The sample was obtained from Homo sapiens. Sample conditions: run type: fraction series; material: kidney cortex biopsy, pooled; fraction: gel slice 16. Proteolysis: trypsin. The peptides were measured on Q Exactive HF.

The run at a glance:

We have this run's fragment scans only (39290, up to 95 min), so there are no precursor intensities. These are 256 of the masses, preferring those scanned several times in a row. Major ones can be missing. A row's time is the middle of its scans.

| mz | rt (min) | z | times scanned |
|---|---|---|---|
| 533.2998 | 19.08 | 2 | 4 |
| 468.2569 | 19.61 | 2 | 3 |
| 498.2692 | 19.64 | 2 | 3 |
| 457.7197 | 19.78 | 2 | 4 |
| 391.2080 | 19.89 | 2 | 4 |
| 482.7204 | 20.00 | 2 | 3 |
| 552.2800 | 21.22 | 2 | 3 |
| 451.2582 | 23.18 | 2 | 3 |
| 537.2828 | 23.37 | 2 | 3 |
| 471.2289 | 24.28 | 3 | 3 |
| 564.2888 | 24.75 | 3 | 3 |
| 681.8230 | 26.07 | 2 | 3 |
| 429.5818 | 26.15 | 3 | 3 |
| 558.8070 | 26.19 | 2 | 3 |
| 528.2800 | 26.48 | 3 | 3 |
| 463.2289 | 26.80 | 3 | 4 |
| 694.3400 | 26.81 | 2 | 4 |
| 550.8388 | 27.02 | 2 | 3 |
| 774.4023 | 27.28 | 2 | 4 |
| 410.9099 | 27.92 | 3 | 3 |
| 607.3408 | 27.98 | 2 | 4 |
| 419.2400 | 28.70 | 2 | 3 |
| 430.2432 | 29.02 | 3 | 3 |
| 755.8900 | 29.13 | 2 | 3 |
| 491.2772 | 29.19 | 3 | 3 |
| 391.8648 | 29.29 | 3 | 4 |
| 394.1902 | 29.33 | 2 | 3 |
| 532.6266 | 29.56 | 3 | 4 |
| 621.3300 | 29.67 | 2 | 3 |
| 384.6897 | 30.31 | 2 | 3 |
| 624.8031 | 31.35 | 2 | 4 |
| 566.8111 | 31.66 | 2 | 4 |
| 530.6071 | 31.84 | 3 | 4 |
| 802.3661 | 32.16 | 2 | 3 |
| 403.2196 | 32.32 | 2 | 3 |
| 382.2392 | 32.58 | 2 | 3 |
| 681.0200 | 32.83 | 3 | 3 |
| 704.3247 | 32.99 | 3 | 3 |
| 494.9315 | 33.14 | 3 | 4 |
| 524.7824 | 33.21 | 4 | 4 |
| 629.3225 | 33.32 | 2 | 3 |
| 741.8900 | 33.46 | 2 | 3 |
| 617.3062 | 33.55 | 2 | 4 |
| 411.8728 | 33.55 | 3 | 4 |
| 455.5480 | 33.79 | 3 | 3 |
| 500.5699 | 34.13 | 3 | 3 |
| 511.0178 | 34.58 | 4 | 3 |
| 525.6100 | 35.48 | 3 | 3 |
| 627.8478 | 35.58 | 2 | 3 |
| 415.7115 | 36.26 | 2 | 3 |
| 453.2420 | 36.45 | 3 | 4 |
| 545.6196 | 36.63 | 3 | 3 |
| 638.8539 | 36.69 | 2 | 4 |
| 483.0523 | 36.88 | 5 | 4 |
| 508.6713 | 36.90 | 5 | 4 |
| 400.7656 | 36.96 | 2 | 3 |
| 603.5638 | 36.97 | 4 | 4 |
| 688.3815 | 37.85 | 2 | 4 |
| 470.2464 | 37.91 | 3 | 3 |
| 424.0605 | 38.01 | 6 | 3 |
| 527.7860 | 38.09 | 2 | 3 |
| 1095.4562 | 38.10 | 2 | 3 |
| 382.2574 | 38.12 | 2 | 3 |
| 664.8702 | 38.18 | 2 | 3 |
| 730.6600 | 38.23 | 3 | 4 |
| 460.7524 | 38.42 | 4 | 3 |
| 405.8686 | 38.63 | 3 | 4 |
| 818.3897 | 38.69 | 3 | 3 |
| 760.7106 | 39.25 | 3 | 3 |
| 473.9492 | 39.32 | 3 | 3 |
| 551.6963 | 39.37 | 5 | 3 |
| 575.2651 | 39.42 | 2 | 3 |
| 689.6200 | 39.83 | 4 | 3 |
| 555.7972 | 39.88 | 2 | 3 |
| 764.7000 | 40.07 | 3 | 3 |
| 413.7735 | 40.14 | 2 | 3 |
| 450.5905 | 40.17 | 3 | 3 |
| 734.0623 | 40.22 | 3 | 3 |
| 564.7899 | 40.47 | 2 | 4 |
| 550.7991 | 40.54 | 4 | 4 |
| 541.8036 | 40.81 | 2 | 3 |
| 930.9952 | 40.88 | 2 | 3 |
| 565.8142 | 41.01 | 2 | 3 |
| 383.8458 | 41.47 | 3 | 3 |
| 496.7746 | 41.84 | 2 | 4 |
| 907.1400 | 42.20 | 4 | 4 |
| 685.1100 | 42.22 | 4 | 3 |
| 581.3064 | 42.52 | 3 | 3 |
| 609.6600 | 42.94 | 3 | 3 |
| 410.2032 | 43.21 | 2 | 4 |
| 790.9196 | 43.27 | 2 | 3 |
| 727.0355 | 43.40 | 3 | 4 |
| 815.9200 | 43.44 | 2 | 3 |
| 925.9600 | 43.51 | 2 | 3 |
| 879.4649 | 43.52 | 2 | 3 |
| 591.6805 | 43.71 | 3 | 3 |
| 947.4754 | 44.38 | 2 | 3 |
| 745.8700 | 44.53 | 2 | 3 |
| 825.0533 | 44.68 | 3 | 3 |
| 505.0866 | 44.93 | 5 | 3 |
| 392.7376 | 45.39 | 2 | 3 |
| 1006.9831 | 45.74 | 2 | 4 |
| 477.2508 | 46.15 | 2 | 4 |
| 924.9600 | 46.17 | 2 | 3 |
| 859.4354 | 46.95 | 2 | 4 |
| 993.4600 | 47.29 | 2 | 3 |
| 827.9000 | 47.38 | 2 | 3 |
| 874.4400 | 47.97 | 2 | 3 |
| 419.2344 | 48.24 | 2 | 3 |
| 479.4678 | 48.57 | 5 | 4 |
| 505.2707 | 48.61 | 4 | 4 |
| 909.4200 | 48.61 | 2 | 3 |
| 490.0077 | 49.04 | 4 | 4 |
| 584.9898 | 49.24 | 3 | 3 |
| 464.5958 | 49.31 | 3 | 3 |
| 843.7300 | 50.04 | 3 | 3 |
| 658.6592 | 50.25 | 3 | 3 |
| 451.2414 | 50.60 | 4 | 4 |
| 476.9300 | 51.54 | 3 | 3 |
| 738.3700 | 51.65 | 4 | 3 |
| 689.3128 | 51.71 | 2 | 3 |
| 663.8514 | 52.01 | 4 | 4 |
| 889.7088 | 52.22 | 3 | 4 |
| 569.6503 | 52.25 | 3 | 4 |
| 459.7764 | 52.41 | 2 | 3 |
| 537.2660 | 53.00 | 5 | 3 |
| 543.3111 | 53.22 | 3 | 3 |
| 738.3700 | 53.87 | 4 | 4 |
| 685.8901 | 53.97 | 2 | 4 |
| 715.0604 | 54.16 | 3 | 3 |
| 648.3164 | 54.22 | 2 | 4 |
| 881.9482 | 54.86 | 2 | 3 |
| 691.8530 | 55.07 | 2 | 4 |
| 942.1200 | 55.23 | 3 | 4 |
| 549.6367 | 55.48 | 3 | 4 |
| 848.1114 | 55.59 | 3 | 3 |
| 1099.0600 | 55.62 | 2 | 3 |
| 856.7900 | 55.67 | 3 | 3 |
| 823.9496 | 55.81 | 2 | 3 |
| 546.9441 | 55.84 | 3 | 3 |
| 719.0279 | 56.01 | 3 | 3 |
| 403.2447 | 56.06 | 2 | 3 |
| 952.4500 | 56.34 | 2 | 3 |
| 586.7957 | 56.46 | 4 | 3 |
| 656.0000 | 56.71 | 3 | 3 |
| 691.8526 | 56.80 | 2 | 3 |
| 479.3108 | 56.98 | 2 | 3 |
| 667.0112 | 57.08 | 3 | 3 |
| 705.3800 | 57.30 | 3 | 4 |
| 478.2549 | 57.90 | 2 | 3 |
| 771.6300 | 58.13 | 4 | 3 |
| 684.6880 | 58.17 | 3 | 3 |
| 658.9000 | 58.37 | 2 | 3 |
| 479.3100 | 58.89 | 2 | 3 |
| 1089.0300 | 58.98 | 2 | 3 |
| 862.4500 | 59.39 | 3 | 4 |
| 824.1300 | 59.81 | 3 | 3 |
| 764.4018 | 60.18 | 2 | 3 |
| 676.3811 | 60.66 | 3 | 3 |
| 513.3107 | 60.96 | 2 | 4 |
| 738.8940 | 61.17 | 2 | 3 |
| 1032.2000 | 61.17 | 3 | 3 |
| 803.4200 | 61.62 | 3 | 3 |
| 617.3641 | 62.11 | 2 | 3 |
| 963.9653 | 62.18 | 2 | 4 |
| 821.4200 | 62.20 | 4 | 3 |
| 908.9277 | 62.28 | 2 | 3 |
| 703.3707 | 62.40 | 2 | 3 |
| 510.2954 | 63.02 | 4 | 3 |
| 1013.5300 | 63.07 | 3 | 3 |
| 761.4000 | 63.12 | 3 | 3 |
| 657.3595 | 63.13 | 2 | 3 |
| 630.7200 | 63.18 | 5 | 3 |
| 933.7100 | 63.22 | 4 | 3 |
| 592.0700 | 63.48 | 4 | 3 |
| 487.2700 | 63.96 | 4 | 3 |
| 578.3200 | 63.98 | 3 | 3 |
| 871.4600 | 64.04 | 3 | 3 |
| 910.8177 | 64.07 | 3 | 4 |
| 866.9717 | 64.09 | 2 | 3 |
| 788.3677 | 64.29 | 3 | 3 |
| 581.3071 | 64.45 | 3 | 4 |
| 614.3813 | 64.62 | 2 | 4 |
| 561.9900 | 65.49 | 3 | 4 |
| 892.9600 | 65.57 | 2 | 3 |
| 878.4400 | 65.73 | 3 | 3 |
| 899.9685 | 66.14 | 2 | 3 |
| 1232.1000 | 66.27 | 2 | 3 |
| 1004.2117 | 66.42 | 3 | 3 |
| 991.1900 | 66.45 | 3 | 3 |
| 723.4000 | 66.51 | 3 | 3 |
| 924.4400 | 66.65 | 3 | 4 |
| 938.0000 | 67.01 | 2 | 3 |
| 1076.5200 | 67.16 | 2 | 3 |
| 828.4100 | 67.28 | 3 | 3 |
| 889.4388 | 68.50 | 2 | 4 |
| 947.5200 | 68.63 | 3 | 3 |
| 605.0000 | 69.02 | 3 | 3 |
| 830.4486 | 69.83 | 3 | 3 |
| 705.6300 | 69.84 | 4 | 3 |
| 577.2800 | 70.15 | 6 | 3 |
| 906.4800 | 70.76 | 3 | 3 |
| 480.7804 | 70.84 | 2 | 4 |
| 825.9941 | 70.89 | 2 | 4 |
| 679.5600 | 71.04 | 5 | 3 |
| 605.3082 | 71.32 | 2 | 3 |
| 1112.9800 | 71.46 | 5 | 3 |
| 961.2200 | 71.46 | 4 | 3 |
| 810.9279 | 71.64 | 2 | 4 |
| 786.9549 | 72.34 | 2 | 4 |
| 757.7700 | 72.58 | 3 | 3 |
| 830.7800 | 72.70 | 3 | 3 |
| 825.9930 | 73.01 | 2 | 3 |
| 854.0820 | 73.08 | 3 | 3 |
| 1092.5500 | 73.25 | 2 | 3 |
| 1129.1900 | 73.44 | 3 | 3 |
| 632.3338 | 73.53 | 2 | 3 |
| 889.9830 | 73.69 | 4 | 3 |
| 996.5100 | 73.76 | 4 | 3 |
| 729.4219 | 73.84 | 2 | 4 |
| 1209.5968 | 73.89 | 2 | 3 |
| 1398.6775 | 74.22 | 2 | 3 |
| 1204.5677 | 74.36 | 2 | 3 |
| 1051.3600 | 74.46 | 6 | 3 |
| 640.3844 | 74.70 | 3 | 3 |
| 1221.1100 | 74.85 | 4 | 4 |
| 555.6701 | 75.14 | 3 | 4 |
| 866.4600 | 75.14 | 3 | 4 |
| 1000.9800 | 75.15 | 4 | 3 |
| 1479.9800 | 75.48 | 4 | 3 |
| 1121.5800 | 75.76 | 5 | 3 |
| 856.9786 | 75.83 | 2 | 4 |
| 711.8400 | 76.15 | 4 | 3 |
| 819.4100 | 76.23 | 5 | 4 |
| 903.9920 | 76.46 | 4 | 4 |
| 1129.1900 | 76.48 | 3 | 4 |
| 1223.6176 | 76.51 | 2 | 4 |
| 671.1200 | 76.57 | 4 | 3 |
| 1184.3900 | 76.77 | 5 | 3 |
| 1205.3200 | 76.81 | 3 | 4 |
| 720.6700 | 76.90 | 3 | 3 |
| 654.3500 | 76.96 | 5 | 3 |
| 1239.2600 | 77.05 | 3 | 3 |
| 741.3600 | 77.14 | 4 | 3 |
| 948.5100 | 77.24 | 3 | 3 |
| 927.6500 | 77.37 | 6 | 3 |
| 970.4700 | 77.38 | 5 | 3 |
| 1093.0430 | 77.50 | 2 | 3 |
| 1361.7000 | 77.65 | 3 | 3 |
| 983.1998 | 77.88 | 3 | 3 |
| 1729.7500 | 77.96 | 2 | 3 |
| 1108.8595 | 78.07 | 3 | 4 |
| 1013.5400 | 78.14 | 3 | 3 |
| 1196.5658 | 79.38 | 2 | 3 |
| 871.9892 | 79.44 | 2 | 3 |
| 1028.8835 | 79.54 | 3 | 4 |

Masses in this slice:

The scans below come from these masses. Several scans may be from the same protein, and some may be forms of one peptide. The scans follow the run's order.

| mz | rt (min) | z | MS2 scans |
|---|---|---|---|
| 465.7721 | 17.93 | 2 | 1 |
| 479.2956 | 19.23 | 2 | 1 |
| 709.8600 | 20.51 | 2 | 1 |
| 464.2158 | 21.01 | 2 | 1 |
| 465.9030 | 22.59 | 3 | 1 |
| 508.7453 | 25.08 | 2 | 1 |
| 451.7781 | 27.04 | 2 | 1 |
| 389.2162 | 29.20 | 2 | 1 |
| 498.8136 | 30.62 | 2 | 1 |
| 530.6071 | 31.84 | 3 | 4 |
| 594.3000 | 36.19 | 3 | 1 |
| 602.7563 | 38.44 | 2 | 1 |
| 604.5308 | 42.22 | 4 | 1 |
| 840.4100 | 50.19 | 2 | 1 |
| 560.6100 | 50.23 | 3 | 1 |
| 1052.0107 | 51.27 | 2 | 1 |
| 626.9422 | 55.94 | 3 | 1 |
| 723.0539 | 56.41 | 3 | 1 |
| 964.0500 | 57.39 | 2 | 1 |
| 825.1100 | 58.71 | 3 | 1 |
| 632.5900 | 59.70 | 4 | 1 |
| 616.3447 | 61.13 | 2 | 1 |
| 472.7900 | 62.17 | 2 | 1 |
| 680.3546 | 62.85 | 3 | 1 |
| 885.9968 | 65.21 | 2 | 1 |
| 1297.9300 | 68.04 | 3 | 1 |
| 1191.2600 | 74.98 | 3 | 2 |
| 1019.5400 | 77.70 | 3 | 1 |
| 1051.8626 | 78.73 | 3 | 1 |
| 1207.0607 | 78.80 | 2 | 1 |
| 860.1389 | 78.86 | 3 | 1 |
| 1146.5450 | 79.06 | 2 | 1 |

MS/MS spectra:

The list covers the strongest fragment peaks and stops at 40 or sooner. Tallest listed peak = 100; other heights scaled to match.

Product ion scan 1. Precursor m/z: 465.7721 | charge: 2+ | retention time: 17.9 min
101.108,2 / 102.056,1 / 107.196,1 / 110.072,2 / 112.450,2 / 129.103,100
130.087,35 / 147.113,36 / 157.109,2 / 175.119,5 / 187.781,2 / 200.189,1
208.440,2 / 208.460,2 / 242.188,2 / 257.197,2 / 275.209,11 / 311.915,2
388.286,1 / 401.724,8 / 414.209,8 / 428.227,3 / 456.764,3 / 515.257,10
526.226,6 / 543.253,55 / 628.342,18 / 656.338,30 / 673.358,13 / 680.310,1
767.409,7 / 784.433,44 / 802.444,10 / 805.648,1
Fragment matches: 147.113 -> y1, 275.209 -> y2, 414.209 -> b3, 543.253 -> b4, 656.338 -> b5, 784.433 -> b6, 129.103 -> y1-H2O, 130.087 -> y1-NH3, 257.197 -> y2-H2O, 526.226 -> b4-NH3, 767.409 -> b6-NH3, 515.257 -> a4, 628.342 -> a5, 456.764 -> precursor-H2O++, 242.188 -> internal IK, 101.108 -> immonium K, 102.056 -> immonium E
Proposed sequence: RQEEIKK
P(correct): 95%
Not ruled out: none close

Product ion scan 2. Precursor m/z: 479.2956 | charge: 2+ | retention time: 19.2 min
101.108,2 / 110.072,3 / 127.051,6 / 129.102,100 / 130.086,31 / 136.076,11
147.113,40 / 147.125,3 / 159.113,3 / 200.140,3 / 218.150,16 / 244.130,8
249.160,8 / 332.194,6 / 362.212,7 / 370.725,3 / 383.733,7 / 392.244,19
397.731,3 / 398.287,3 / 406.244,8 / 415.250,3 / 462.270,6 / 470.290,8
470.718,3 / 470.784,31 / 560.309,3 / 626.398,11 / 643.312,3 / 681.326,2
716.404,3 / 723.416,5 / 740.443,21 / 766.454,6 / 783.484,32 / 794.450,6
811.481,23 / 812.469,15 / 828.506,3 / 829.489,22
Fragment matches: 147.113 -> y1, 218.150 -> y2, 332.194 -> y3, 560.309 -> y5, 716.404 -> y6, 829.489 -> y7, 415.250 -> y7++, 398.287 -> b3, 626.398 -> b5, 740.443 -> b6, 370.725 -> b6++, 811.481 -> b7, 406.244 -> b7++, 129.102 -> y1-H2O, 130.086 -> y1-NH3, 200.140 -> y2-H2O, 812.469 -> y7-NH3, 723.416 -> b6-NH3, 362.212 -> b6-NH3++, 794.450 -> b7-NH3, 397.731 -> b7-NH3++, 101.108 -> a1, 783.484 -> a7, 470.290 -> precursor-H2O++, 470.784 -> precursor-NH3++
Proposed sequence: KLRVENAK
P(correct): 99%
Not ruled out: none close

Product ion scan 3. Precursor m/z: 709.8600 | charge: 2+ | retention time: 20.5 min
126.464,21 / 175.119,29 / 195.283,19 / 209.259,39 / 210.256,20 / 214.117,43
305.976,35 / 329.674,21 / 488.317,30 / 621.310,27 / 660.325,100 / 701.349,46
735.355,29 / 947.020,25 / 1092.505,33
Fragment matches: 175.119 -> y1, 621.310 -> y5, 735.355 -> y6, 1092.505 -> y9, 660.325 -> y12++, 214.117 -> b3, 701.349 -> precursor-NH3++
Proposed sequence: VGGLNDKNC(cam)TGKR
P(correct): 99%
Not ruled out: none close

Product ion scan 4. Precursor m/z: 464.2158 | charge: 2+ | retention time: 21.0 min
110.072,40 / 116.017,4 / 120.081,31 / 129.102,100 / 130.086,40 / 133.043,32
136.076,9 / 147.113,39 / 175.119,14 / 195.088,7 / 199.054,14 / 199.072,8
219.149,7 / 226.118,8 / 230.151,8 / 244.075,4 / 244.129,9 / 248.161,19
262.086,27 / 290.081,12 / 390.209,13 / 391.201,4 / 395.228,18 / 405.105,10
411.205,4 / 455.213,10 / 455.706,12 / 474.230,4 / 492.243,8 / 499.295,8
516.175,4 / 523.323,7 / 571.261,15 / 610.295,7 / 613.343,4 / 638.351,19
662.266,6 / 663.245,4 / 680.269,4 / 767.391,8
Fragment matches: 147.113 -> y1, 248.161 -> y2, 395.228 -> y3, 523.323 -> y4, 638.351 -> y5, 767.391 -> y6, 290.081 -> b2, 405.105 -> b3, 680.269 -> b5, 129.102 -> y1-H2O, 130.086 -> y1-NH3, 230.151 -> y2-H2O, 516.175 -> b4-NH3, 662.266 -> b5-H2O, 663.245 -> b5-NH3, 133.043 -> a1, 262.086 -> a2, 455.213 -> precursor-H2O++, 455.706 -> precursor-NH3++, 244.129 -> internal DK, 492.243 -> internal DKFT, 120.081 -> immonium F
Proposed sequence: C(cam)EDKFTK
P(correct): 99%
Not ruled out: none close

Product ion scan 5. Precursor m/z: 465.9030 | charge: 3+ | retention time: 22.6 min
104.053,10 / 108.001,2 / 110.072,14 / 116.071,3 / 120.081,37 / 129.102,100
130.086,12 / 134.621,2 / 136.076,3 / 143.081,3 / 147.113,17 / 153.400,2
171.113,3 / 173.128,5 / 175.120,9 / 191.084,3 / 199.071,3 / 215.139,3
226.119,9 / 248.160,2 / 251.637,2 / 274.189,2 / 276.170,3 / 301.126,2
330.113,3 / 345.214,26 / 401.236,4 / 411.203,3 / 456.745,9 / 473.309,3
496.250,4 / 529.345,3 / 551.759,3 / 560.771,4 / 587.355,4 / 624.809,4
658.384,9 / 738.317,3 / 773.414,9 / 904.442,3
Fragment matches: 147.113 -> y1, 248.160 -> y2, 345.214 -> y3, 473.309 -> y4, 587.355 -> y5, 658.384 -> y6, 773.414 -> y7, 904.442 -> y8, 496.250 -> y9++, 560.771 -> y10++, 624.809 -> y11++, 276.170 -> b2, 738.317 -> b6, 129.102 -> y1-H2O, 130.086 -> y1-NH3, 116.071 -> y2-NH3++, 551.759 -> y10-H2O++, 104.053 -> immonium M, 120.081 -> immonium F
Proposed sequence: FKESMDANKPTK
P(correct): 99%
Not ruled out: none close

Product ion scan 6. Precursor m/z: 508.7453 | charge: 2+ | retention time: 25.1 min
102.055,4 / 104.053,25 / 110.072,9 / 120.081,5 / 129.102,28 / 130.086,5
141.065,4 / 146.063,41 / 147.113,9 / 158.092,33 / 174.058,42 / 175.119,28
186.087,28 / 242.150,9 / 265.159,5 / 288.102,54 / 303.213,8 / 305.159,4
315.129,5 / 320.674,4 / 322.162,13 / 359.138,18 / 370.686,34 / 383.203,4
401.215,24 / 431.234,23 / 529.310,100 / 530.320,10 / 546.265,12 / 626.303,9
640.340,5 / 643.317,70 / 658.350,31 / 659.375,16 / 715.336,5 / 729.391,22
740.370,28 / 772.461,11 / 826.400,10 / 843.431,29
Fragment matches: 147.113 -> y1, 303.213 -> y2, 529.310 -> y4, 265.159 -> y4++, 658.350 -> y5, 729.391 -> y6, 843.431 -> y7, 174.058 -> b1, 288.102 -> b2, 359.138 -> b3, 129.102 -> y1-H2O, 130.086 -> y1-NH3, 640.340 -> y5-H2O, 320.674 -> y5-H2O++, 826.400 -> y7-NH3, 146.063 -> a1, 158.092 -> internal NA-CO, 186.087 -> internal NA, 315.129 -> internal NAE, 383.203 -> internal PER, 102.055 -> immonium E, 104.053 -> immonium M
Proposed sequence: (ac)-MNAEPERK
P(correct): 99%
Not ruled out: none close

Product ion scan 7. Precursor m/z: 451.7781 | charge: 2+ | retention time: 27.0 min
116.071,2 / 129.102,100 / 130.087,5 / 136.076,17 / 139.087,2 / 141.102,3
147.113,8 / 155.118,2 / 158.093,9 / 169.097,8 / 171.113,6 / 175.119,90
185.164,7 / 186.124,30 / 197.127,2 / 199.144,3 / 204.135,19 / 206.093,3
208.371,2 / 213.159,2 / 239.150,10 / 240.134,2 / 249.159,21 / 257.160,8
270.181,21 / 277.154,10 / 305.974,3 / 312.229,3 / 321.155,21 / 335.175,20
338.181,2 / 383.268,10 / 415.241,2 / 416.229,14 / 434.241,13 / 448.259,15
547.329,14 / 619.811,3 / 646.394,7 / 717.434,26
Fragment matches: 147.113 -> y1, 204.135 -> y2, 335.175 -> y3, 448.259 -> y4, 547.329 -> y5, 646.394 -> y6, 717.434 -> y7, 186.124 -> b2, 257.160 -> b3, 129.102 -> y1-H2O, 130.087 -> y1-NH3, 169.097 -> b2-NH3, 239.150 -> b3-H2O, 240.134 -> b3-NH3, 270.181 -> internal AVV, 312.229 -> internal VVL, 383.268 -> internal AVVL
Proposed sequence: GKAVVLMGK
P(correct): 99%
Not ruled out: none close

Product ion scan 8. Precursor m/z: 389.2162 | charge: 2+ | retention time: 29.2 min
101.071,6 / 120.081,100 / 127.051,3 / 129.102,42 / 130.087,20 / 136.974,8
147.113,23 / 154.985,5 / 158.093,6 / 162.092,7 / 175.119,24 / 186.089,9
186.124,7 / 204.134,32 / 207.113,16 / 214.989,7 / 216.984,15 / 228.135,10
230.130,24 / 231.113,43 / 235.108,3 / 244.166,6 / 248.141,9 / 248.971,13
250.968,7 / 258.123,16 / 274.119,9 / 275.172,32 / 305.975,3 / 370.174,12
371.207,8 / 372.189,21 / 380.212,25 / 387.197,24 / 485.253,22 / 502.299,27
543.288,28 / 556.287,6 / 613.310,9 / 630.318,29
Fragment matches: 147.113 -> y1, 204.134 -> y2, 275.172 -> y3, 502.299 -> y5, 129.102 -> y1-H2O, 130.087 -> y1-NH3, 186.124 -> y2-H2O, 258.123 -> b2-H2O, 371.207 -> b3-H2O, 372.189 -> b3-NH3, 485.253 -> b4-H2O, 556.287 -> b5-H2O, 613.310 -> b6-H2O, 101.071 -> a1, 248.141 -> a2, 380.212 -> precursor-H2O++, 158.093 -> internal NA-CO, 186.089 -> internal NA, 228.135 -> internal LN, 120.081 -> immonium F
Proposed sequence: QFLNAGK
P(correct): 98%
Not ruled out: none close

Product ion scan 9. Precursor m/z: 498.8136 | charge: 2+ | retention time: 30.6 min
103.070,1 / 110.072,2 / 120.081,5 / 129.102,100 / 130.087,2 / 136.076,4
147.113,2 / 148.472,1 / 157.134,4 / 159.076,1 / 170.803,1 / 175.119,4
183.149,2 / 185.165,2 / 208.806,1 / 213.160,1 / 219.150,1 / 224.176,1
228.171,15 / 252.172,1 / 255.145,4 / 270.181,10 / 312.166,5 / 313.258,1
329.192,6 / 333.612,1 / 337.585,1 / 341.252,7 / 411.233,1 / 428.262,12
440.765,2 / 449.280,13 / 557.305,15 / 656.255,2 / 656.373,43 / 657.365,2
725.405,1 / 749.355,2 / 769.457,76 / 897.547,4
Fragment matches: 175.119 -> y1, 329.192 -> y3, 428.262 -> y4, 557.305 -> y5, 656.373 -> y6, 769.457 -> y7, 897.547 -> y8, 449.280 -> y8++, 228.171 -> b2, 341.252 -> b3, 255.145 -> y2-NH3, 312.166 -> y3-NH3, 411.233 -> y4-NH3, 440.765 -> y8-NH3++, 313.258 -> a3, 185.165 -> internal IV-CO, 213.160 -> internal IV
Proposed sequence: VKIVEVGPR
P(correct): 99%
Not ruled out: none close

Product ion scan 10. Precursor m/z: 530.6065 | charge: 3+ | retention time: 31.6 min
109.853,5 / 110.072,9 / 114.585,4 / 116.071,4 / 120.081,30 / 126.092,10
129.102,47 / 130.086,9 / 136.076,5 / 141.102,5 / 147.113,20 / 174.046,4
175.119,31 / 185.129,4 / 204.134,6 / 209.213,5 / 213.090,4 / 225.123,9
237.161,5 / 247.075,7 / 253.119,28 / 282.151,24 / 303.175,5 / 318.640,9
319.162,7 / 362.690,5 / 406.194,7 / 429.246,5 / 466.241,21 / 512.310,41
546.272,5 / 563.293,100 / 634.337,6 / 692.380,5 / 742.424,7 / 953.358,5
Fragment matches: none
Proposed sequence: unidentified

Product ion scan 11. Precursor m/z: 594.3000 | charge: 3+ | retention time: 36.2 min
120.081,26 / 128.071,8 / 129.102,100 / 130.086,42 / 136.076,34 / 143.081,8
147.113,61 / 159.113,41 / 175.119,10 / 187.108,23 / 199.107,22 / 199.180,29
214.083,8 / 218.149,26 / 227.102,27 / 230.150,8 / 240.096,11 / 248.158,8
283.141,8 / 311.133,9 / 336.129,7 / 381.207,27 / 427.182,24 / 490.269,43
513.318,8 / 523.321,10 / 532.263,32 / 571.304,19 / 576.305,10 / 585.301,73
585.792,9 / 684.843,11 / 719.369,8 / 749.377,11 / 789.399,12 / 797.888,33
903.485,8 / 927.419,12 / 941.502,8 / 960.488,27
Compared with scan 4, this peptide measures about 853.46 Da heavier. The peaks in common include that scan's y1, y2 and y4.
Fragment matches: 147.113 -> y1, 248.158 -> y2, 523.321 -> y4, 927.419 -> y7, 684.843 -> y11++, 797.888 -> y13++, 532.263 -> y13+++, 187.108 -> b2, 129.102 -> y1-H2O, 130.086 -> y1-NH3, 230.150 -> y2-H2O, 159.113 -> a2, 427.182 -> internal PEEA, 120.081 -> immonium F
Proposed sequence: VSPEEAIKC(cam)EDKFTK
P(correct): 99%
Not ruled out: none close

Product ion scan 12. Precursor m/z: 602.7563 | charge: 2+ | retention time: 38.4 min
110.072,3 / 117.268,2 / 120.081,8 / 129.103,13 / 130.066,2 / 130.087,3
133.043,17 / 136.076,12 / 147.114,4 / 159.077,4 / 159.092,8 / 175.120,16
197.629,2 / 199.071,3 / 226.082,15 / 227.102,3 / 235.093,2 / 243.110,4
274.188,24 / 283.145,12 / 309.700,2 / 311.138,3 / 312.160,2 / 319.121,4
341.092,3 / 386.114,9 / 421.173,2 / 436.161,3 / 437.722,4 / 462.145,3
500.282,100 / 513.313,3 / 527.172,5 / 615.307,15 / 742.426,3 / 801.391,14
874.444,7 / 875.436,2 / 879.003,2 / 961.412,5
Fragment matches: 175.120 -> y1, 274.188 -> y2, 500.282 -> y4, 615.307 -> y5, 801.391 -> y6, 961.412 -> y7, 226.082 -> b2-H2O, 386.114 -> b3-H2O, 227.102 -> internal PE, 462.145 -> internal C(cam)WD, 133.043 -> immonium C(cam), 159.092 -> immonium W
Proposed sequence: ENC(cam)WDPEVR
P(correct): 99%
Not ruled out: none close

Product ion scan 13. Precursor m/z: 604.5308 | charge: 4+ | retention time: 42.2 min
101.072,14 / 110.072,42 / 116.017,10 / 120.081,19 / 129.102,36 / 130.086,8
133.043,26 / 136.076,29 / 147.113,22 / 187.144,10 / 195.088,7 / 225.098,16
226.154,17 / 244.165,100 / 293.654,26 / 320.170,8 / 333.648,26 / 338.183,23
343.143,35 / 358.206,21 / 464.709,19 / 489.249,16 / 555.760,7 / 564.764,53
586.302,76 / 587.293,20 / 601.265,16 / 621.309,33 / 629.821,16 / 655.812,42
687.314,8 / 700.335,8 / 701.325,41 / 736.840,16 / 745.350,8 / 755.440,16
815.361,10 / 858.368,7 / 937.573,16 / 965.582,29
Fragment matches: 147.113 -> y1, 244.165 -> y2, 358.206 -> y3, 489.249 -> y4, 586.302 -> y5, 293.654 -> y5++, 700.335 -> y6, 815.361 -> y7, 338.183 -> b3, 564.764 -> b10++, 621.309 -> b11++, 701.325 -> b12++, 736.840 -> b13++, 858.368 -> b15++, 129.102 -> y1-H2O, 130.086 -> y1-NH3, 226.154 -> y2-H2O, 320.170 -> b3-H2O, 555.760 -> b10-H2O++, 195.088 -> internal HG, 225.098 -> internal SH, 343.143 -> internal NPM, 101.072 -> immonium Q, 110.072 -> immonium H, 120.081 -> immonium F, 133.043 -> immonium C(cam)
Proposed sequence: ISHGFSMRPDLC(cam)AQDNPMNPK
P(correct): 99%
Not ruled out: none close

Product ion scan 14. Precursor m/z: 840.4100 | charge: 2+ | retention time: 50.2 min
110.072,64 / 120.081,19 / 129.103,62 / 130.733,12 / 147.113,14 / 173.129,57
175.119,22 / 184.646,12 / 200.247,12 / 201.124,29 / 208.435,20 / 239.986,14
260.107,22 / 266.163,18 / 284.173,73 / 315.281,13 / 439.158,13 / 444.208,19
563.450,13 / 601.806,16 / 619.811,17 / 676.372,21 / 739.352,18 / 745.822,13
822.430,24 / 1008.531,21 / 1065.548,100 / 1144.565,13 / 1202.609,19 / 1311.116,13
Fragment matches: 175.119 -> y1, 676.372 -> y6, 1008.531 -> y10, 1065.548 -> y11, 1202.609 -> y12, 601.806 -> y12++, 260.107 -> b2, 110.072 -> immonium H, 120.081 -> immonium F
Proposed sequence: VC(cam)FAHGGGAFPFTVGR
P(correct): 90%
Not ruled out: none close

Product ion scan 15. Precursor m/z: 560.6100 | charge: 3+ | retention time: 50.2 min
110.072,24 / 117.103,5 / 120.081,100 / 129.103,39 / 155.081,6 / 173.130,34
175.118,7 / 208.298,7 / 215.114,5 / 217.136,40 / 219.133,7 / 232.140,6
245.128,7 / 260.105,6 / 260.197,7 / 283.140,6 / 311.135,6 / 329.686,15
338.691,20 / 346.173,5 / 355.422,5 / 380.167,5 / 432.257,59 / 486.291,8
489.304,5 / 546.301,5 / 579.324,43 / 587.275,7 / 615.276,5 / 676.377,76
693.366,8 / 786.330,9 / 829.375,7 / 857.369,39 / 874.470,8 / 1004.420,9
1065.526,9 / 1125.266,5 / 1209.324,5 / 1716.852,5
Same neutral mass as scan 14, at another charge and at about the same time. Recurring here: scan 14's b2, y1 and y6.
Fragment matches: 175.118 -> y1, 232.140 -> y2, 432.257 -> y4, 579.324 -> y5, 676.377 -> y6, 338.691 -> y6++, 260.105 -> b2, 615.276 -> b5, 786.330 -> b8, 857.369 -> b9, 215.114 -> y2-NH3, 329.686 -> y6-H2O++, 587.275 -> a5, 829.375 -> a9, 245.128 -> internal FP, 346.173 -> internal PFT, 110.072 -> immonium H, 120.081 -> immonium F
Proposed sequence: VC(cam)FAHGGGAFPFTVGR
P(correct): 99%
Not ruled out: none close

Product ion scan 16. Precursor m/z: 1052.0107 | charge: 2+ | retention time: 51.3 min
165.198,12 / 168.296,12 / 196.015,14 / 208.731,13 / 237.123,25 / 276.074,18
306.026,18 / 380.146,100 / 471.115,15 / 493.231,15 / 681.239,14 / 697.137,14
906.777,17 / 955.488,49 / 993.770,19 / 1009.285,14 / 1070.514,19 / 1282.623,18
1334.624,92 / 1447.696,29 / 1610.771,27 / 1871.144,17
Fragment matches: 955.488 -> y7, 1070.514 -> y8, 1334.624 -> y10, 1447.696 -> y11, 1610.771 -> y12, 380.146 -> b3, 237.123 -> a2
Proposed sequence: TYDLYITYDKYYQTPR
P(correct): 90%
Not ruled out: none close

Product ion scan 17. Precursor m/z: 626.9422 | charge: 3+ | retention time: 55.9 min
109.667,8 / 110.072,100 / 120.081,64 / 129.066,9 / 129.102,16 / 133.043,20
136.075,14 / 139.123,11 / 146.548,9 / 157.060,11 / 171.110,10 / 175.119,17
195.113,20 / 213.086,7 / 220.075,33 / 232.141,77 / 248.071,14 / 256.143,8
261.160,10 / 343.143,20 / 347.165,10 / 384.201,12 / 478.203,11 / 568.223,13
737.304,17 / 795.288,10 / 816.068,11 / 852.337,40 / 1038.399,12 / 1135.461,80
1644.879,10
Fragment matches: 175.119 -> y1, 232.141 -> y2, 347.165 -> y3, 478.203 -> y4, 737.304 -> y6, 852.337 -> y7, 1038.399 -> y8, 1135.461 -> y9, 248.071 -> b2, 343.143 -> b3-H2O, 133.043 -> a1, 220.075 -> a2, 261.160 -> internal LF, 384.201 -> internal FVH, 110.072 -> immonium H, 120.081 -> immonium F
Proposed sequence: C(cam)SLFVHPWDMQMDGR
P(correct): 99%
Not ruled out: none close

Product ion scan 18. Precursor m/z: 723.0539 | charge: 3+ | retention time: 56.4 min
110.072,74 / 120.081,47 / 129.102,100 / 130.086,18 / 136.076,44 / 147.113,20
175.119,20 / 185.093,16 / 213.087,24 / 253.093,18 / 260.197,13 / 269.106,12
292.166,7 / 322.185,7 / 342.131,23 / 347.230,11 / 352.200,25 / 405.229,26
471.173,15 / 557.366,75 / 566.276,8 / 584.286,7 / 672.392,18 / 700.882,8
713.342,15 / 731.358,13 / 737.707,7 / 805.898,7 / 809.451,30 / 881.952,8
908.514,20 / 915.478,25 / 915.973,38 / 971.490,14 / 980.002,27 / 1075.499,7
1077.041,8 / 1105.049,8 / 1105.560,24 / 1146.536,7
Fragment matches: 147.113 -> y1, 260.197 -> y2, 347.230 -> y3, 557.366 -> y5, 672.392 -> y6, 809.451 -> y7, 405.229 -> y7++, 908.514 -> y8, 881.952 -> y16++, 292.166 -> b2, 1075.499 -> b9, 1146.536 -> b10, 805.898 -> b14++, 129.102 -> y1-H2O, 130.086 -> y1-NH3, 185.093 -> internal DP-CO, 213.087 -> internal DP, 253.093 -> internal HD, 110.072 -> immonium H, 120.081 -> immonium F, 136.076 -> immonium Y
Proposed sequence: KYLGSFYTDALVHDPLSLK
P(correct): 99%
Not ruled out: none close

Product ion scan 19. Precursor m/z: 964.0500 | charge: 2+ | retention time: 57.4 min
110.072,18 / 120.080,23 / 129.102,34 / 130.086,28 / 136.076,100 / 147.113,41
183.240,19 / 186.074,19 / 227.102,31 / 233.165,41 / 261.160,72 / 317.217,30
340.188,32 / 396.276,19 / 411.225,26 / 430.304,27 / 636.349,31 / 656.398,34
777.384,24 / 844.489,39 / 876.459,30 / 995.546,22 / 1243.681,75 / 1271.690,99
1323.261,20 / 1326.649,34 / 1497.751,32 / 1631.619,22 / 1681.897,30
Fragment matches: 147.113 -> y1, 317.217 -> y3, 430.304 -> y4, 656.398 -> y6, 844.489 -> b8, 1271.690 -> b12, 636.349 -> b12++, 1681.897 -> b16, 129.102 -> y1-H2O, 130.086 -> y1-NH3, 340.188 -> internal PEL, 411.225 -> internal APEL, 120.080 -> immonium F
Proposed sequence: RFVGLGTLPMQAPELAVK
P(correct): 90%
Not ruled out: none close

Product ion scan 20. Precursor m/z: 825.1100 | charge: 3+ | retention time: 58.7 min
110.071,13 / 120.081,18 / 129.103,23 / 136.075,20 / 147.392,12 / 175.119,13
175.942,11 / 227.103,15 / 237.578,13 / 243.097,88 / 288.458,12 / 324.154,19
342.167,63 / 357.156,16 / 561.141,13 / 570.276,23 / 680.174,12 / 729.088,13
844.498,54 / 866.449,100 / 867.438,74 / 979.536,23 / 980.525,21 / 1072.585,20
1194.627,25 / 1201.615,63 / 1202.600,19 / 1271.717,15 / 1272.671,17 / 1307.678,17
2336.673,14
Fragment matches: 175.119 -> y1, 1201.615 -> y10, 1272.671 -> y11, 844.498 -> b8, 1072.585 -> b10, 1271.717 -> b12, 357.156 -> internal PMQ, 120.081 -> immonium F
Proposed sequence: RFVGLGTLPMQAPELAVKEMER isolated at M+1
P(correct): 60%
Not ruled out: anything else (40%)

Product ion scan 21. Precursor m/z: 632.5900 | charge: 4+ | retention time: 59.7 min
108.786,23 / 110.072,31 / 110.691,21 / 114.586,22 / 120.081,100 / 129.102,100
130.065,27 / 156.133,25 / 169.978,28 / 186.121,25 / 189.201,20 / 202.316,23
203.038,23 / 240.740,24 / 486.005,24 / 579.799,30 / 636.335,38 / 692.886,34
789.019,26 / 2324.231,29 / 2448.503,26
Fragment matches: 186.121 -> b2, 579.799 -> b10++, 636.335 -> b11++, 692.886 -> b12++, 129.102 -> y1-H2O, 2324.231 -> y19-NH3, 110.072 -> immonium H, 120.081 -> immonium F
Proposed sequence: GKVLHEEHVELLMEEFAFLKK isolated at M+1
P(correct): 60%
Not ruled out: anything else (40%)

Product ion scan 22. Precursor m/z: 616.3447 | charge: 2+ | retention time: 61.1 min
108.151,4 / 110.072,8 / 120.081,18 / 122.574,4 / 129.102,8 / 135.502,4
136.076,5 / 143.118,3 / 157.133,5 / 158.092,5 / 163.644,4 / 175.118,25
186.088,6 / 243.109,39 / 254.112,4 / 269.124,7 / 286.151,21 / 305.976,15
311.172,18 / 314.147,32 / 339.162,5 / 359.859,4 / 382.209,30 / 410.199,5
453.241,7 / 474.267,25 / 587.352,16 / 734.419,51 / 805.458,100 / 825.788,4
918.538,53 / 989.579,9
Fragment matches: 175.118 -> y1, 474.267 -> y4, 587.352 -> y5, 734.419 -> y6, 805.458 -> y7, 918.538 -> y8, 989.579 -> y9, 243.109 -> b3, 314.147 -> b4, 158.092 -> y1-NH3, 286.151 -> y2-H2O, 410.199 -> b5-NH3, 186.088 -> internal NA, 120.081 -> immonium F
Proposed sequence: AGNALAFLGLER
P(correct): 99%
Not ruled out: none close

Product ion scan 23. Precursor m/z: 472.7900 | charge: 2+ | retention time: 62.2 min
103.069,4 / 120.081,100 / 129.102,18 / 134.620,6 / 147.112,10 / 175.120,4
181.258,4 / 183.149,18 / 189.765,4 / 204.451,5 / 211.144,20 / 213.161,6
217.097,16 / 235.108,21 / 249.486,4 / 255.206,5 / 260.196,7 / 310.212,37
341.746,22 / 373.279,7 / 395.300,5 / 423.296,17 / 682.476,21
Fragment matches: none
Proposed sequence: unassigned

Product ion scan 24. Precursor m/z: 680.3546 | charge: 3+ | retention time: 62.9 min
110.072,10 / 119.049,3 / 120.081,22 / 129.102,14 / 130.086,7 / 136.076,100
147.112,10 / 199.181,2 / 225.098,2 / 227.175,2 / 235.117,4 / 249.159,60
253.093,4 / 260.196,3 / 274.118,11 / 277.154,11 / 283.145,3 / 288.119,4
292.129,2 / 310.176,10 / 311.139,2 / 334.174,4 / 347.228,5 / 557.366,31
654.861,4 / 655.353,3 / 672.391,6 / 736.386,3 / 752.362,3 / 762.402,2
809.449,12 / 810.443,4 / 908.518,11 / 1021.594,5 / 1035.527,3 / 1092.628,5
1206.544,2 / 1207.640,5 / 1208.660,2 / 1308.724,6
Compared with scan 18, the neutral mass is about 128.10 Da lighter. Shared peaks include scan 18's y1, y2, y3, y5, y6, y7 and y8.
Fragment matches: 147.112 -> y1, 260.196 -> y2, 347.228 -> y3, 557.366 -> y5, 672.391 -> y6, 809.449 -> y7, 908.518 -> y8, 1021.594 -> y9, 1308.724 -> y12, 654.861 -> y12++, 736.386 -> y13++, 277.154 -> b2, 334.174 -> b3, 129.102 -> y1-H2O, 130.086 -> y1-NH3, 249.159 -> a2, 225.098 -> internal HD-CO, 253.093 -> internal HD, 274.118 -> internal GSF-H2O, 283.145 -> internal FY-CO, 288.119 -> internal TDA, 292.129 -> internal GSF, 311.139 -> internal FY, 110.072 -> immonium H, 120.081 -> immonium F, 136.076 -> immonium Y
Proposed sequence: YLGSFYTDALVHDPLSLK
P(correct): 99%
Not ruled out: none close

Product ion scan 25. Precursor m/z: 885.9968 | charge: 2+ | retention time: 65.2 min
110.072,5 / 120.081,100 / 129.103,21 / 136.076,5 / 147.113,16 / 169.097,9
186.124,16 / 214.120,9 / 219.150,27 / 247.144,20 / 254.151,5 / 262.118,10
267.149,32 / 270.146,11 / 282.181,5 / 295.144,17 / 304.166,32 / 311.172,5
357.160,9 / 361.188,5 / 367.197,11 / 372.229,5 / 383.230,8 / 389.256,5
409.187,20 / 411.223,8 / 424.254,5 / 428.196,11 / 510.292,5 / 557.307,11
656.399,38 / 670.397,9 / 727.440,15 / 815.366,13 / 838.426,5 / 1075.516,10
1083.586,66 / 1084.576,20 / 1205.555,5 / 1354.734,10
Fragment matches: 147.113 -> y1, 656.399 -> y6, 727.440 -> y7, 1083.586 -> y10, 1354.734 -> y13, 247.144 -> b2, 304.166 -> b3, 129.103 -> y1-H2O, 557.307 -> b6-H2O, 670.397 -> b7-H2O, 219.150 -> a2, 169.097 -> internal AP, 357.160 -> internal PMQ, 411.223 -> internal APEL, 428.196 -> internal PMQA, 510.292 -> internal PELAV, 120.081 -> immonium F
Proposed sequence: FVGLGTLPMQAPELAVK
P(correct): 90%
Not ruled out: none close

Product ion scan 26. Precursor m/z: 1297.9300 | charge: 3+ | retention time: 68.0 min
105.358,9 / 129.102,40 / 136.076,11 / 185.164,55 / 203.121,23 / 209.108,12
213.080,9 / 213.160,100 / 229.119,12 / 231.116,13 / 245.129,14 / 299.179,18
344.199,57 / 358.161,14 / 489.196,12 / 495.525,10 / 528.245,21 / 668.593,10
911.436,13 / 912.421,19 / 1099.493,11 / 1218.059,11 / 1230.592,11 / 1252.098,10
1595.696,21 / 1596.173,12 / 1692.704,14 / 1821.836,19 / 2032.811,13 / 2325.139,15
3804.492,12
Fragment matches: 528.245 -> y4, 1230.592 -> y10, 1821.836 -> y15, 911.436 -> y15++, 213.160 -> b2, 344.199 -> b3, 185.164 -> a2, 203.121 -> internal MV-CO, 229.119 -> internal VE, 231.116 -> internal MV, 245.129 -> internal LM, 358.161 -> internal VEE, 136.076 -> immonium Y
Proposed sequence: VLMVEEPSM(ox)NLEWLYGC(cam)PPPYHTFEEPVYMKS isolated at M+3
P(correct): 40%
Not ruled out: VLMVEEPSMNLEW(ox)LYGC(cam)PPPYHTFEEPVYMKS isolated at M+3 (10%); VLMVEEPSM(ox)N(deam)LEWLYGC(cam)PPPYHTFEEPVYMKS isolated at M+2 (10%); anything else (40%)

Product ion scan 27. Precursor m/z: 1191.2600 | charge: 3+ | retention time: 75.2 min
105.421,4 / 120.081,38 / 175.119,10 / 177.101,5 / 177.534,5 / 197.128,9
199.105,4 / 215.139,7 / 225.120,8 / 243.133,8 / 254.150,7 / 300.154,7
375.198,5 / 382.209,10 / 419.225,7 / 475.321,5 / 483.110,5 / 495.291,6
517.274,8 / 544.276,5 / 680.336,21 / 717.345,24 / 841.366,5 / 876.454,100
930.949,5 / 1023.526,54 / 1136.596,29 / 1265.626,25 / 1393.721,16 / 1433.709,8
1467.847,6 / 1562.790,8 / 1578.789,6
Fragment matches: 175.119 -> y1, 375.198 -> y3, 517.274 -> y5, 680.336 -> y6, 876.454 -> y8, 1023.526 -> y9, 1136.596 -> y10, 1393.721 -> y12, 1562.790 -> y28++, 243.133 -> b2, 300.154 -> b3, 544.276 -> b5, 1578.789 -> b15, 225.120 -> b2-H2O, 1265.626 -> b23-H2O++, 215.139 -> a2, 197.128 -> internal PV, 254.150 -> internal PGV, 382.209 -> internal PGVQ, 495.291 -> internal PGVQI, 120.081 -> immonium F
Proposed sequence: ELGFPGVQIGTHVNEWDLNAQELFPVYAAAER isolated at M+1
P(correct): 75%
Not ruled out: ELGFPGVQIGTHVN(deam)EWDLNAQELFPVYAAAER (5%); anything else (20%)
A deamidated peptide is hard to tell from a heavier isotope of the unmodified one.

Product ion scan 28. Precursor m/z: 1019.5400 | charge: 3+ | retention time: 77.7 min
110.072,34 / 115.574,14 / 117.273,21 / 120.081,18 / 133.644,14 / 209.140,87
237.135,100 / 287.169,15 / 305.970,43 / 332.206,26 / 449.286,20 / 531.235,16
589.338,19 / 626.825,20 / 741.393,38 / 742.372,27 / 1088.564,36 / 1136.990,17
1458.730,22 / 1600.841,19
Fragment matches: 589.338 -> y5, 1088.564 -> y9, 1458.730 -> y12, 1600.841 -> y14, 237.135 -> b2, 449.286 -> b4, 741.393 -> b6, 332.206 -> b3-H2O, 626.825 -> b11-H2O++, 209.140 -> a2, 110.072 -> immonium H
Proposed sequence: HVLVEYPMTLSLAAAQELWELAEQKGK isolated at M+2
P(correct): 90%
Not ruled out: none close

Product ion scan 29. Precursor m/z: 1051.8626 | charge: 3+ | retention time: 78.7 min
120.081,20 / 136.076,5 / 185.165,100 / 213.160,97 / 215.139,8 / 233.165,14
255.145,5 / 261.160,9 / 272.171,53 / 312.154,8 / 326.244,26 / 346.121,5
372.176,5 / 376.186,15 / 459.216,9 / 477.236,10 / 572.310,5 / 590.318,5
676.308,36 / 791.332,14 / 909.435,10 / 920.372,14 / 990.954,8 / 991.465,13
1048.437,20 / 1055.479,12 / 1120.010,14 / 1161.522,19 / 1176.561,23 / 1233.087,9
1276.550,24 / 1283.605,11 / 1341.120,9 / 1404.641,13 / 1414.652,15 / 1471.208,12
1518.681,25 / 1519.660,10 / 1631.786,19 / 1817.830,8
Fragment matches: 272.171 -> y2, 676.308 -> y6, 791.332 -> y7, 920.372 -> y8, 1048.437 -> y9, 1161.522 -> y10, 1276.550 -> y11, 1404.641 -> y12, 1518.681 -> y13, 1631.786 -> y14, 909.435 -> y16++, 990.954 -> y17++, 1055.479 -> y18++, 1120.010 -> y19++, 1176.561 -> y20++, 1233.087 -> y21++, 1283.605 -> y22++, 1341.120 -> y23++, 1414.652 -> y24++, 1471.208 -> y25++, 213.160 -> b2, 326.244 -> b3, 255.145 -> y2-NH3, 185.165 -> a2, 215.139 -> internal TL, 233.165 -> internal LF-CO, 261.160 -> internal LF, 372.176 -> internal LEE, 376.186 -> internal LFD, 477.236 -> internal LFDT, 120.081 -> immonium F, 136.076 -> immonium Y
Proposed sequence: IVLFDTLLEEYSVLNKDIQEDSGMEPR
P(correct): 99%
Not ruled out: none close

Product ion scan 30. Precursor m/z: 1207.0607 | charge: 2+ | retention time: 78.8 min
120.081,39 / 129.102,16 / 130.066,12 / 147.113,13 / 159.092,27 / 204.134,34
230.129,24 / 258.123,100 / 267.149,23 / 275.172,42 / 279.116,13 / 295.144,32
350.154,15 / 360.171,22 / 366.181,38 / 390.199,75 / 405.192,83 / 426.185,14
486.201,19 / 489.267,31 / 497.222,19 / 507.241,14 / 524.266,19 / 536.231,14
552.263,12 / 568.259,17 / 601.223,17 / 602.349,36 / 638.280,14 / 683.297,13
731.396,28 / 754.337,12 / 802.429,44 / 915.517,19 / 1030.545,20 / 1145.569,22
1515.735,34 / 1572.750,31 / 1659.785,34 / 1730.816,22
Fragment matches: 147.113 -> y1, 204.134 -> y2, 275.172 -> y3, 390.199 -> y4, 489.267 -> y5, 602.349 -> y6, 731.396 -> y7, 802.429 -> y8, 915.517 -> y9, 1030.545 -> y10, 1145.569 -> y11, 1515.735 -> y14, 1572.750 -> y15, 1659.785 -> y16, 1730.816 -> y17, 258.123 -> b2, 405.192 -> b3, 552.263 -> b4, 683.297 -> b5, 754.337 -> b6, 129.102 -> y1-H2O, 230.129 -> a2, 524.266 -> a4, 267.149 -> internal FF-CO, 279.116 -> internal FM, 295.144 -> internal FF, 350.154 -> internal FMA, 366.181 -> internal AFF, 426.185 -> internal FFM, 486.201 -> internal PC(cam)LD, 497.222 -> internal AFFM, 120.081 -> immonium F, 159.092 -> immonium W
Proposed sequence: WAFFMASGPC(cam)LDDIAELVDAGK
P(correct): 99%
Not ruled out: none close

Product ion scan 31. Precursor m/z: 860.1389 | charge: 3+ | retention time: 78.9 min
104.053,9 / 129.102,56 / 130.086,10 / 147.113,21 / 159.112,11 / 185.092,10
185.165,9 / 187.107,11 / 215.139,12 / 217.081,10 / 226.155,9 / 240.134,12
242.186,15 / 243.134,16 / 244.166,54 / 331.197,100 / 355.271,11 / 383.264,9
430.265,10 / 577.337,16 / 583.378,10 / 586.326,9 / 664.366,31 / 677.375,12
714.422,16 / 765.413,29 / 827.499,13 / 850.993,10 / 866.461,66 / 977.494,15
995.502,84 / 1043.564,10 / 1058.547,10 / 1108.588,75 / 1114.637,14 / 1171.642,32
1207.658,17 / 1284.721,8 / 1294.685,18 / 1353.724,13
Fragment matches: 147.113 -> y1, 244.166 -> y2, 331.197 -> y3, 430.265 -> y4, 577.337 -> y5, 664.366 -> y6, 765.413 -> y7, 866.461 -> y8, 995.502 -> y9, 1108.588 -> y10, 1207.658 -> y11, 1294.685 -> y12, 242.186 -> b2, 355.271 -> b3, 583.378 -> b5, 714.422 -> b6, 827.499 -> b7, 1171.642 -> b11, 586.326 -> b11++, 1284.721 -> b12, 129.102 -> y1-H2O, 130.086 -> y1-NH3, 226.155 -> y2-H2O, 977.494 -> y9-H2O, 677.375 -> b13-H2O++, 159.112 -> internal SV-CO, 185.092 -> internal SP, 187.107 -> internal SV, 215.139 -> internal IE-CO, 217.081 -> internal SE, 243.134 -> internal IE, 104.053 -> immonium M
Proposed sequence: IKLIDMLSEAGLSVIETTSFVSPK
P(correct): 99%
Not ruled out: none close

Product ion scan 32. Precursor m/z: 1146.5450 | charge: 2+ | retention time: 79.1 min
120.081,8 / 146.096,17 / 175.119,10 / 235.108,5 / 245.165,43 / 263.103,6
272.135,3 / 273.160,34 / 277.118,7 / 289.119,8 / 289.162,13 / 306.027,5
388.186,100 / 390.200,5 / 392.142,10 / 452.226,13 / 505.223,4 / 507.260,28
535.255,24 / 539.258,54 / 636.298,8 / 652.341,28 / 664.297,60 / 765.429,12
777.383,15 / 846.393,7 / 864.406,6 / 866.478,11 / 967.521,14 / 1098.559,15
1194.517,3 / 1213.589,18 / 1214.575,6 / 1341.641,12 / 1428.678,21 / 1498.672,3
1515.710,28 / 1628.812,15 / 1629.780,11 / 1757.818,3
Fragment matches: 175.119 -> y1, 289.162 -> y2, 452.226 -> y3, 539.258 -> y4, 652.341 -> y5, 765.429 -> y6, 866.478 -> y7, 967.521 -> y8, 1098.559 -> y9, 1213.589 -> y10, 1341.641 -> y11, 1428.678 -> y12, 1515.710 -> y13, 273.160 -> b2, 388.186 -> b3, 535.255 -> b4, 664.297 -> b5, 777.383 -> b6, 864.406 -> b7, 272.135 -> y2-NH3, 1498.672 -> y13-NH3, 245.165 -> a2, 507.260 -> a4, 636.298 -> a5, 235.108 -> internal FD-CO, 263.103 -> internal FD, 277.118 -> internal FE, 390.200 -> internal FEL, 392.142 -> internal DFE, 120.081 -> immonium F
Proposed sequence: (+26)-VFDFELSSQDMTTLLSYNR
P(correct): 90%
Not ruled out: none close

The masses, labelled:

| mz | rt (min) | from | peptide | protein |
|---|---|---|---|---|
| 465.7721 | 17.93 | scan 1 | RQEEIKK | EIF3J |
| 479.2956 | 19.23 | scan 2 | KLRVENAK | AIMP1 |
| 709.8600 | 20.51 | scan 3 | VGGLNDKNC(cam)TGKR | RTN4IP1 |
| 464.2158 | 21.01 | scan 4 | C(cam)EDKFTK | EIF2S1 (or a close relative) |
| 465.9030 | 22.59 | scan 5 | FKESMDANKPTK | GAS2 |
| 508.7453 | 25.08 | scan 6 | (ac)-MNAEPERK | BLVRA |
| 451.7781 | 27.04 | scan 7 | GKAVVLMGK | RPLP0 |
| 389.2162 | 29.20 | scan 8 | QFLNAGK | BLVRA |
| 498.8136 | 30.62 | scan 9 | VKIVEVGPR | HMGCL (or a close relative) |
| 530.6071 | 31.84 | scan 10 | unlabelled | - |
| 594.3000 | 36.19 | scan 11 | VSPEEAIKC(cam)EDKFTK | EIF2S1 |
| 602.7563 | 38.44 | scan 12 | ENC(cam)WDPEVR | ACMSD |
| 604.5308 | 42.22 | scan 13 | ISHGFSMRPDLC(cam)AQDNPMNPK | ACMSD |
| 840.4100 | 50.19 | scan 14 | VC(cam)FAHGGGAFPFTVGR | ACMSD |
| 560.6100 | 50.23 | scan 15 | VC(cam)FAHGGGAFPFTVGR | ACMSD |
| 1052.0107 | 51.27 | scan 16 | TYDLYITYDKYYQTPR | ATG3 |
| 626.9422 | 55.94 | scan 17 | C(cam)SLFVHPWDMQMDGR | ACMSD |
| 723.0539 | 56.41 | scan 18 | KYLGSFYTDALVHDPLSLK | ACMSD |
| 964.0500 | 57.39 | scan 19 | RFVGLGTLPMQAPELAVK | ACMSD |
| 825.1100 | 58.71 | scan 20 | RFVGLGTLPMQAPELAVKEMER isolated at M+1 (uncertain) | ACMSD, if the peptide is right |
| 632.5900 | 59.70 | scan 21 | GKVLHEEHVELLMEEFAFLKK isolated at M+1 (uncertain) | BLVRA, if the peptide is right |
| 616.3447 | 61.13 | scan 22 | AGNALAFLGLER | ACMSD |
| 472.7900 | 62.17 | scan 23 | unlabelled | - |
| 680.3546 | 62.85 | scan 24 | YLGSFYTDALVHDPLSLK | ACMSD |
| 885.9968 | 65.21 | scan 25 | FVGLGTLPMQAPELAVK | ACMSD |
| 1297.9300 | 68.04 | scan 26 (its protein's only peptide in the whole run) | VLMVEEPSM(ox)NLEWLYGC(cam)PPPYHTFEEPVYMKS isolated at M+3 (only a guess) | MT-CO1, if the peptide is right (rests on one peptide) |
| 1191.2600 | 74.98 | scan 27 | ELGFPGVQIGTHVNEWDLNAQELFPVYAAAER isolated at M+1 (uncertain) | ACMSD |
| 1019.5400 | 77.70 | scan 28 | HVLVEYPMTLSLAAAQELWELAEQKGK isolated at M+2 | BLVRA |
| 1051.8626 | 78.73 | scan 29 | IVLFDTLLEEYSVLNKDIQEDSGMEPR | ZMPSTE24 |
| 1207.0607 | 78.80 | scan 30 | WAFFMASGPC(cam)LDDIAELVDAGK | RTN4IP1 |
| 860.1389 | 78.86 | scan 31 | IKLIDMLSEAGLSVIETTSFVSPK | HMGCL |
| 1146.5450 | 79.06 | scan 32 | (+26)-VFDFELSSQDMTTLLSYNR | AKR1B1 |

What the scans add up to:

- Scans 3 and 30: 2 peptides of NAD(P)H oxidoreductase RTN4IP1, mitochondrial (RTN4IP1, Q8WWV3). These scans cover residues 195-207 and 340-361 of its 396 residues.
- Scans 4 and 11: 2 peptides of Eukaryotic translation initiation factor 2 subunit 1 (EIF2S1, P05198). These scans cover residues 90-104 of its 315 residues. 1 of the peptides could also come from a close relative.
- Scans 6, 8 and 28: 3 peptides of Biliverdin reductase A (BLVRA, P53004). These scans cover residues 1-8 and 86-119 of its 296 residues. Scan 21 may belong here too.
- Scans 9 and 31: 2 peptides of Hydroxymethylglutaryl-CoA lyase, mitochondrial (HMGCL, P35914). These scans cover residues 33-41 and 57-80 of its 325 residues. 1 of the peptides could also come from a close relative.
- Scans 12, 13, 14, 15, 17, 18, 19, 22, 24, 25 and 27: 10 peptides of 2-amino-3-carboxymuconate-6-semialdehyde decarboxylase (ACMSD, Q8TDX5). These scans cover residues 51-59, 110-127, 135-166, 169-183, 220-275 and 321-332 of its 336 residues. Scan 20 may belong here too.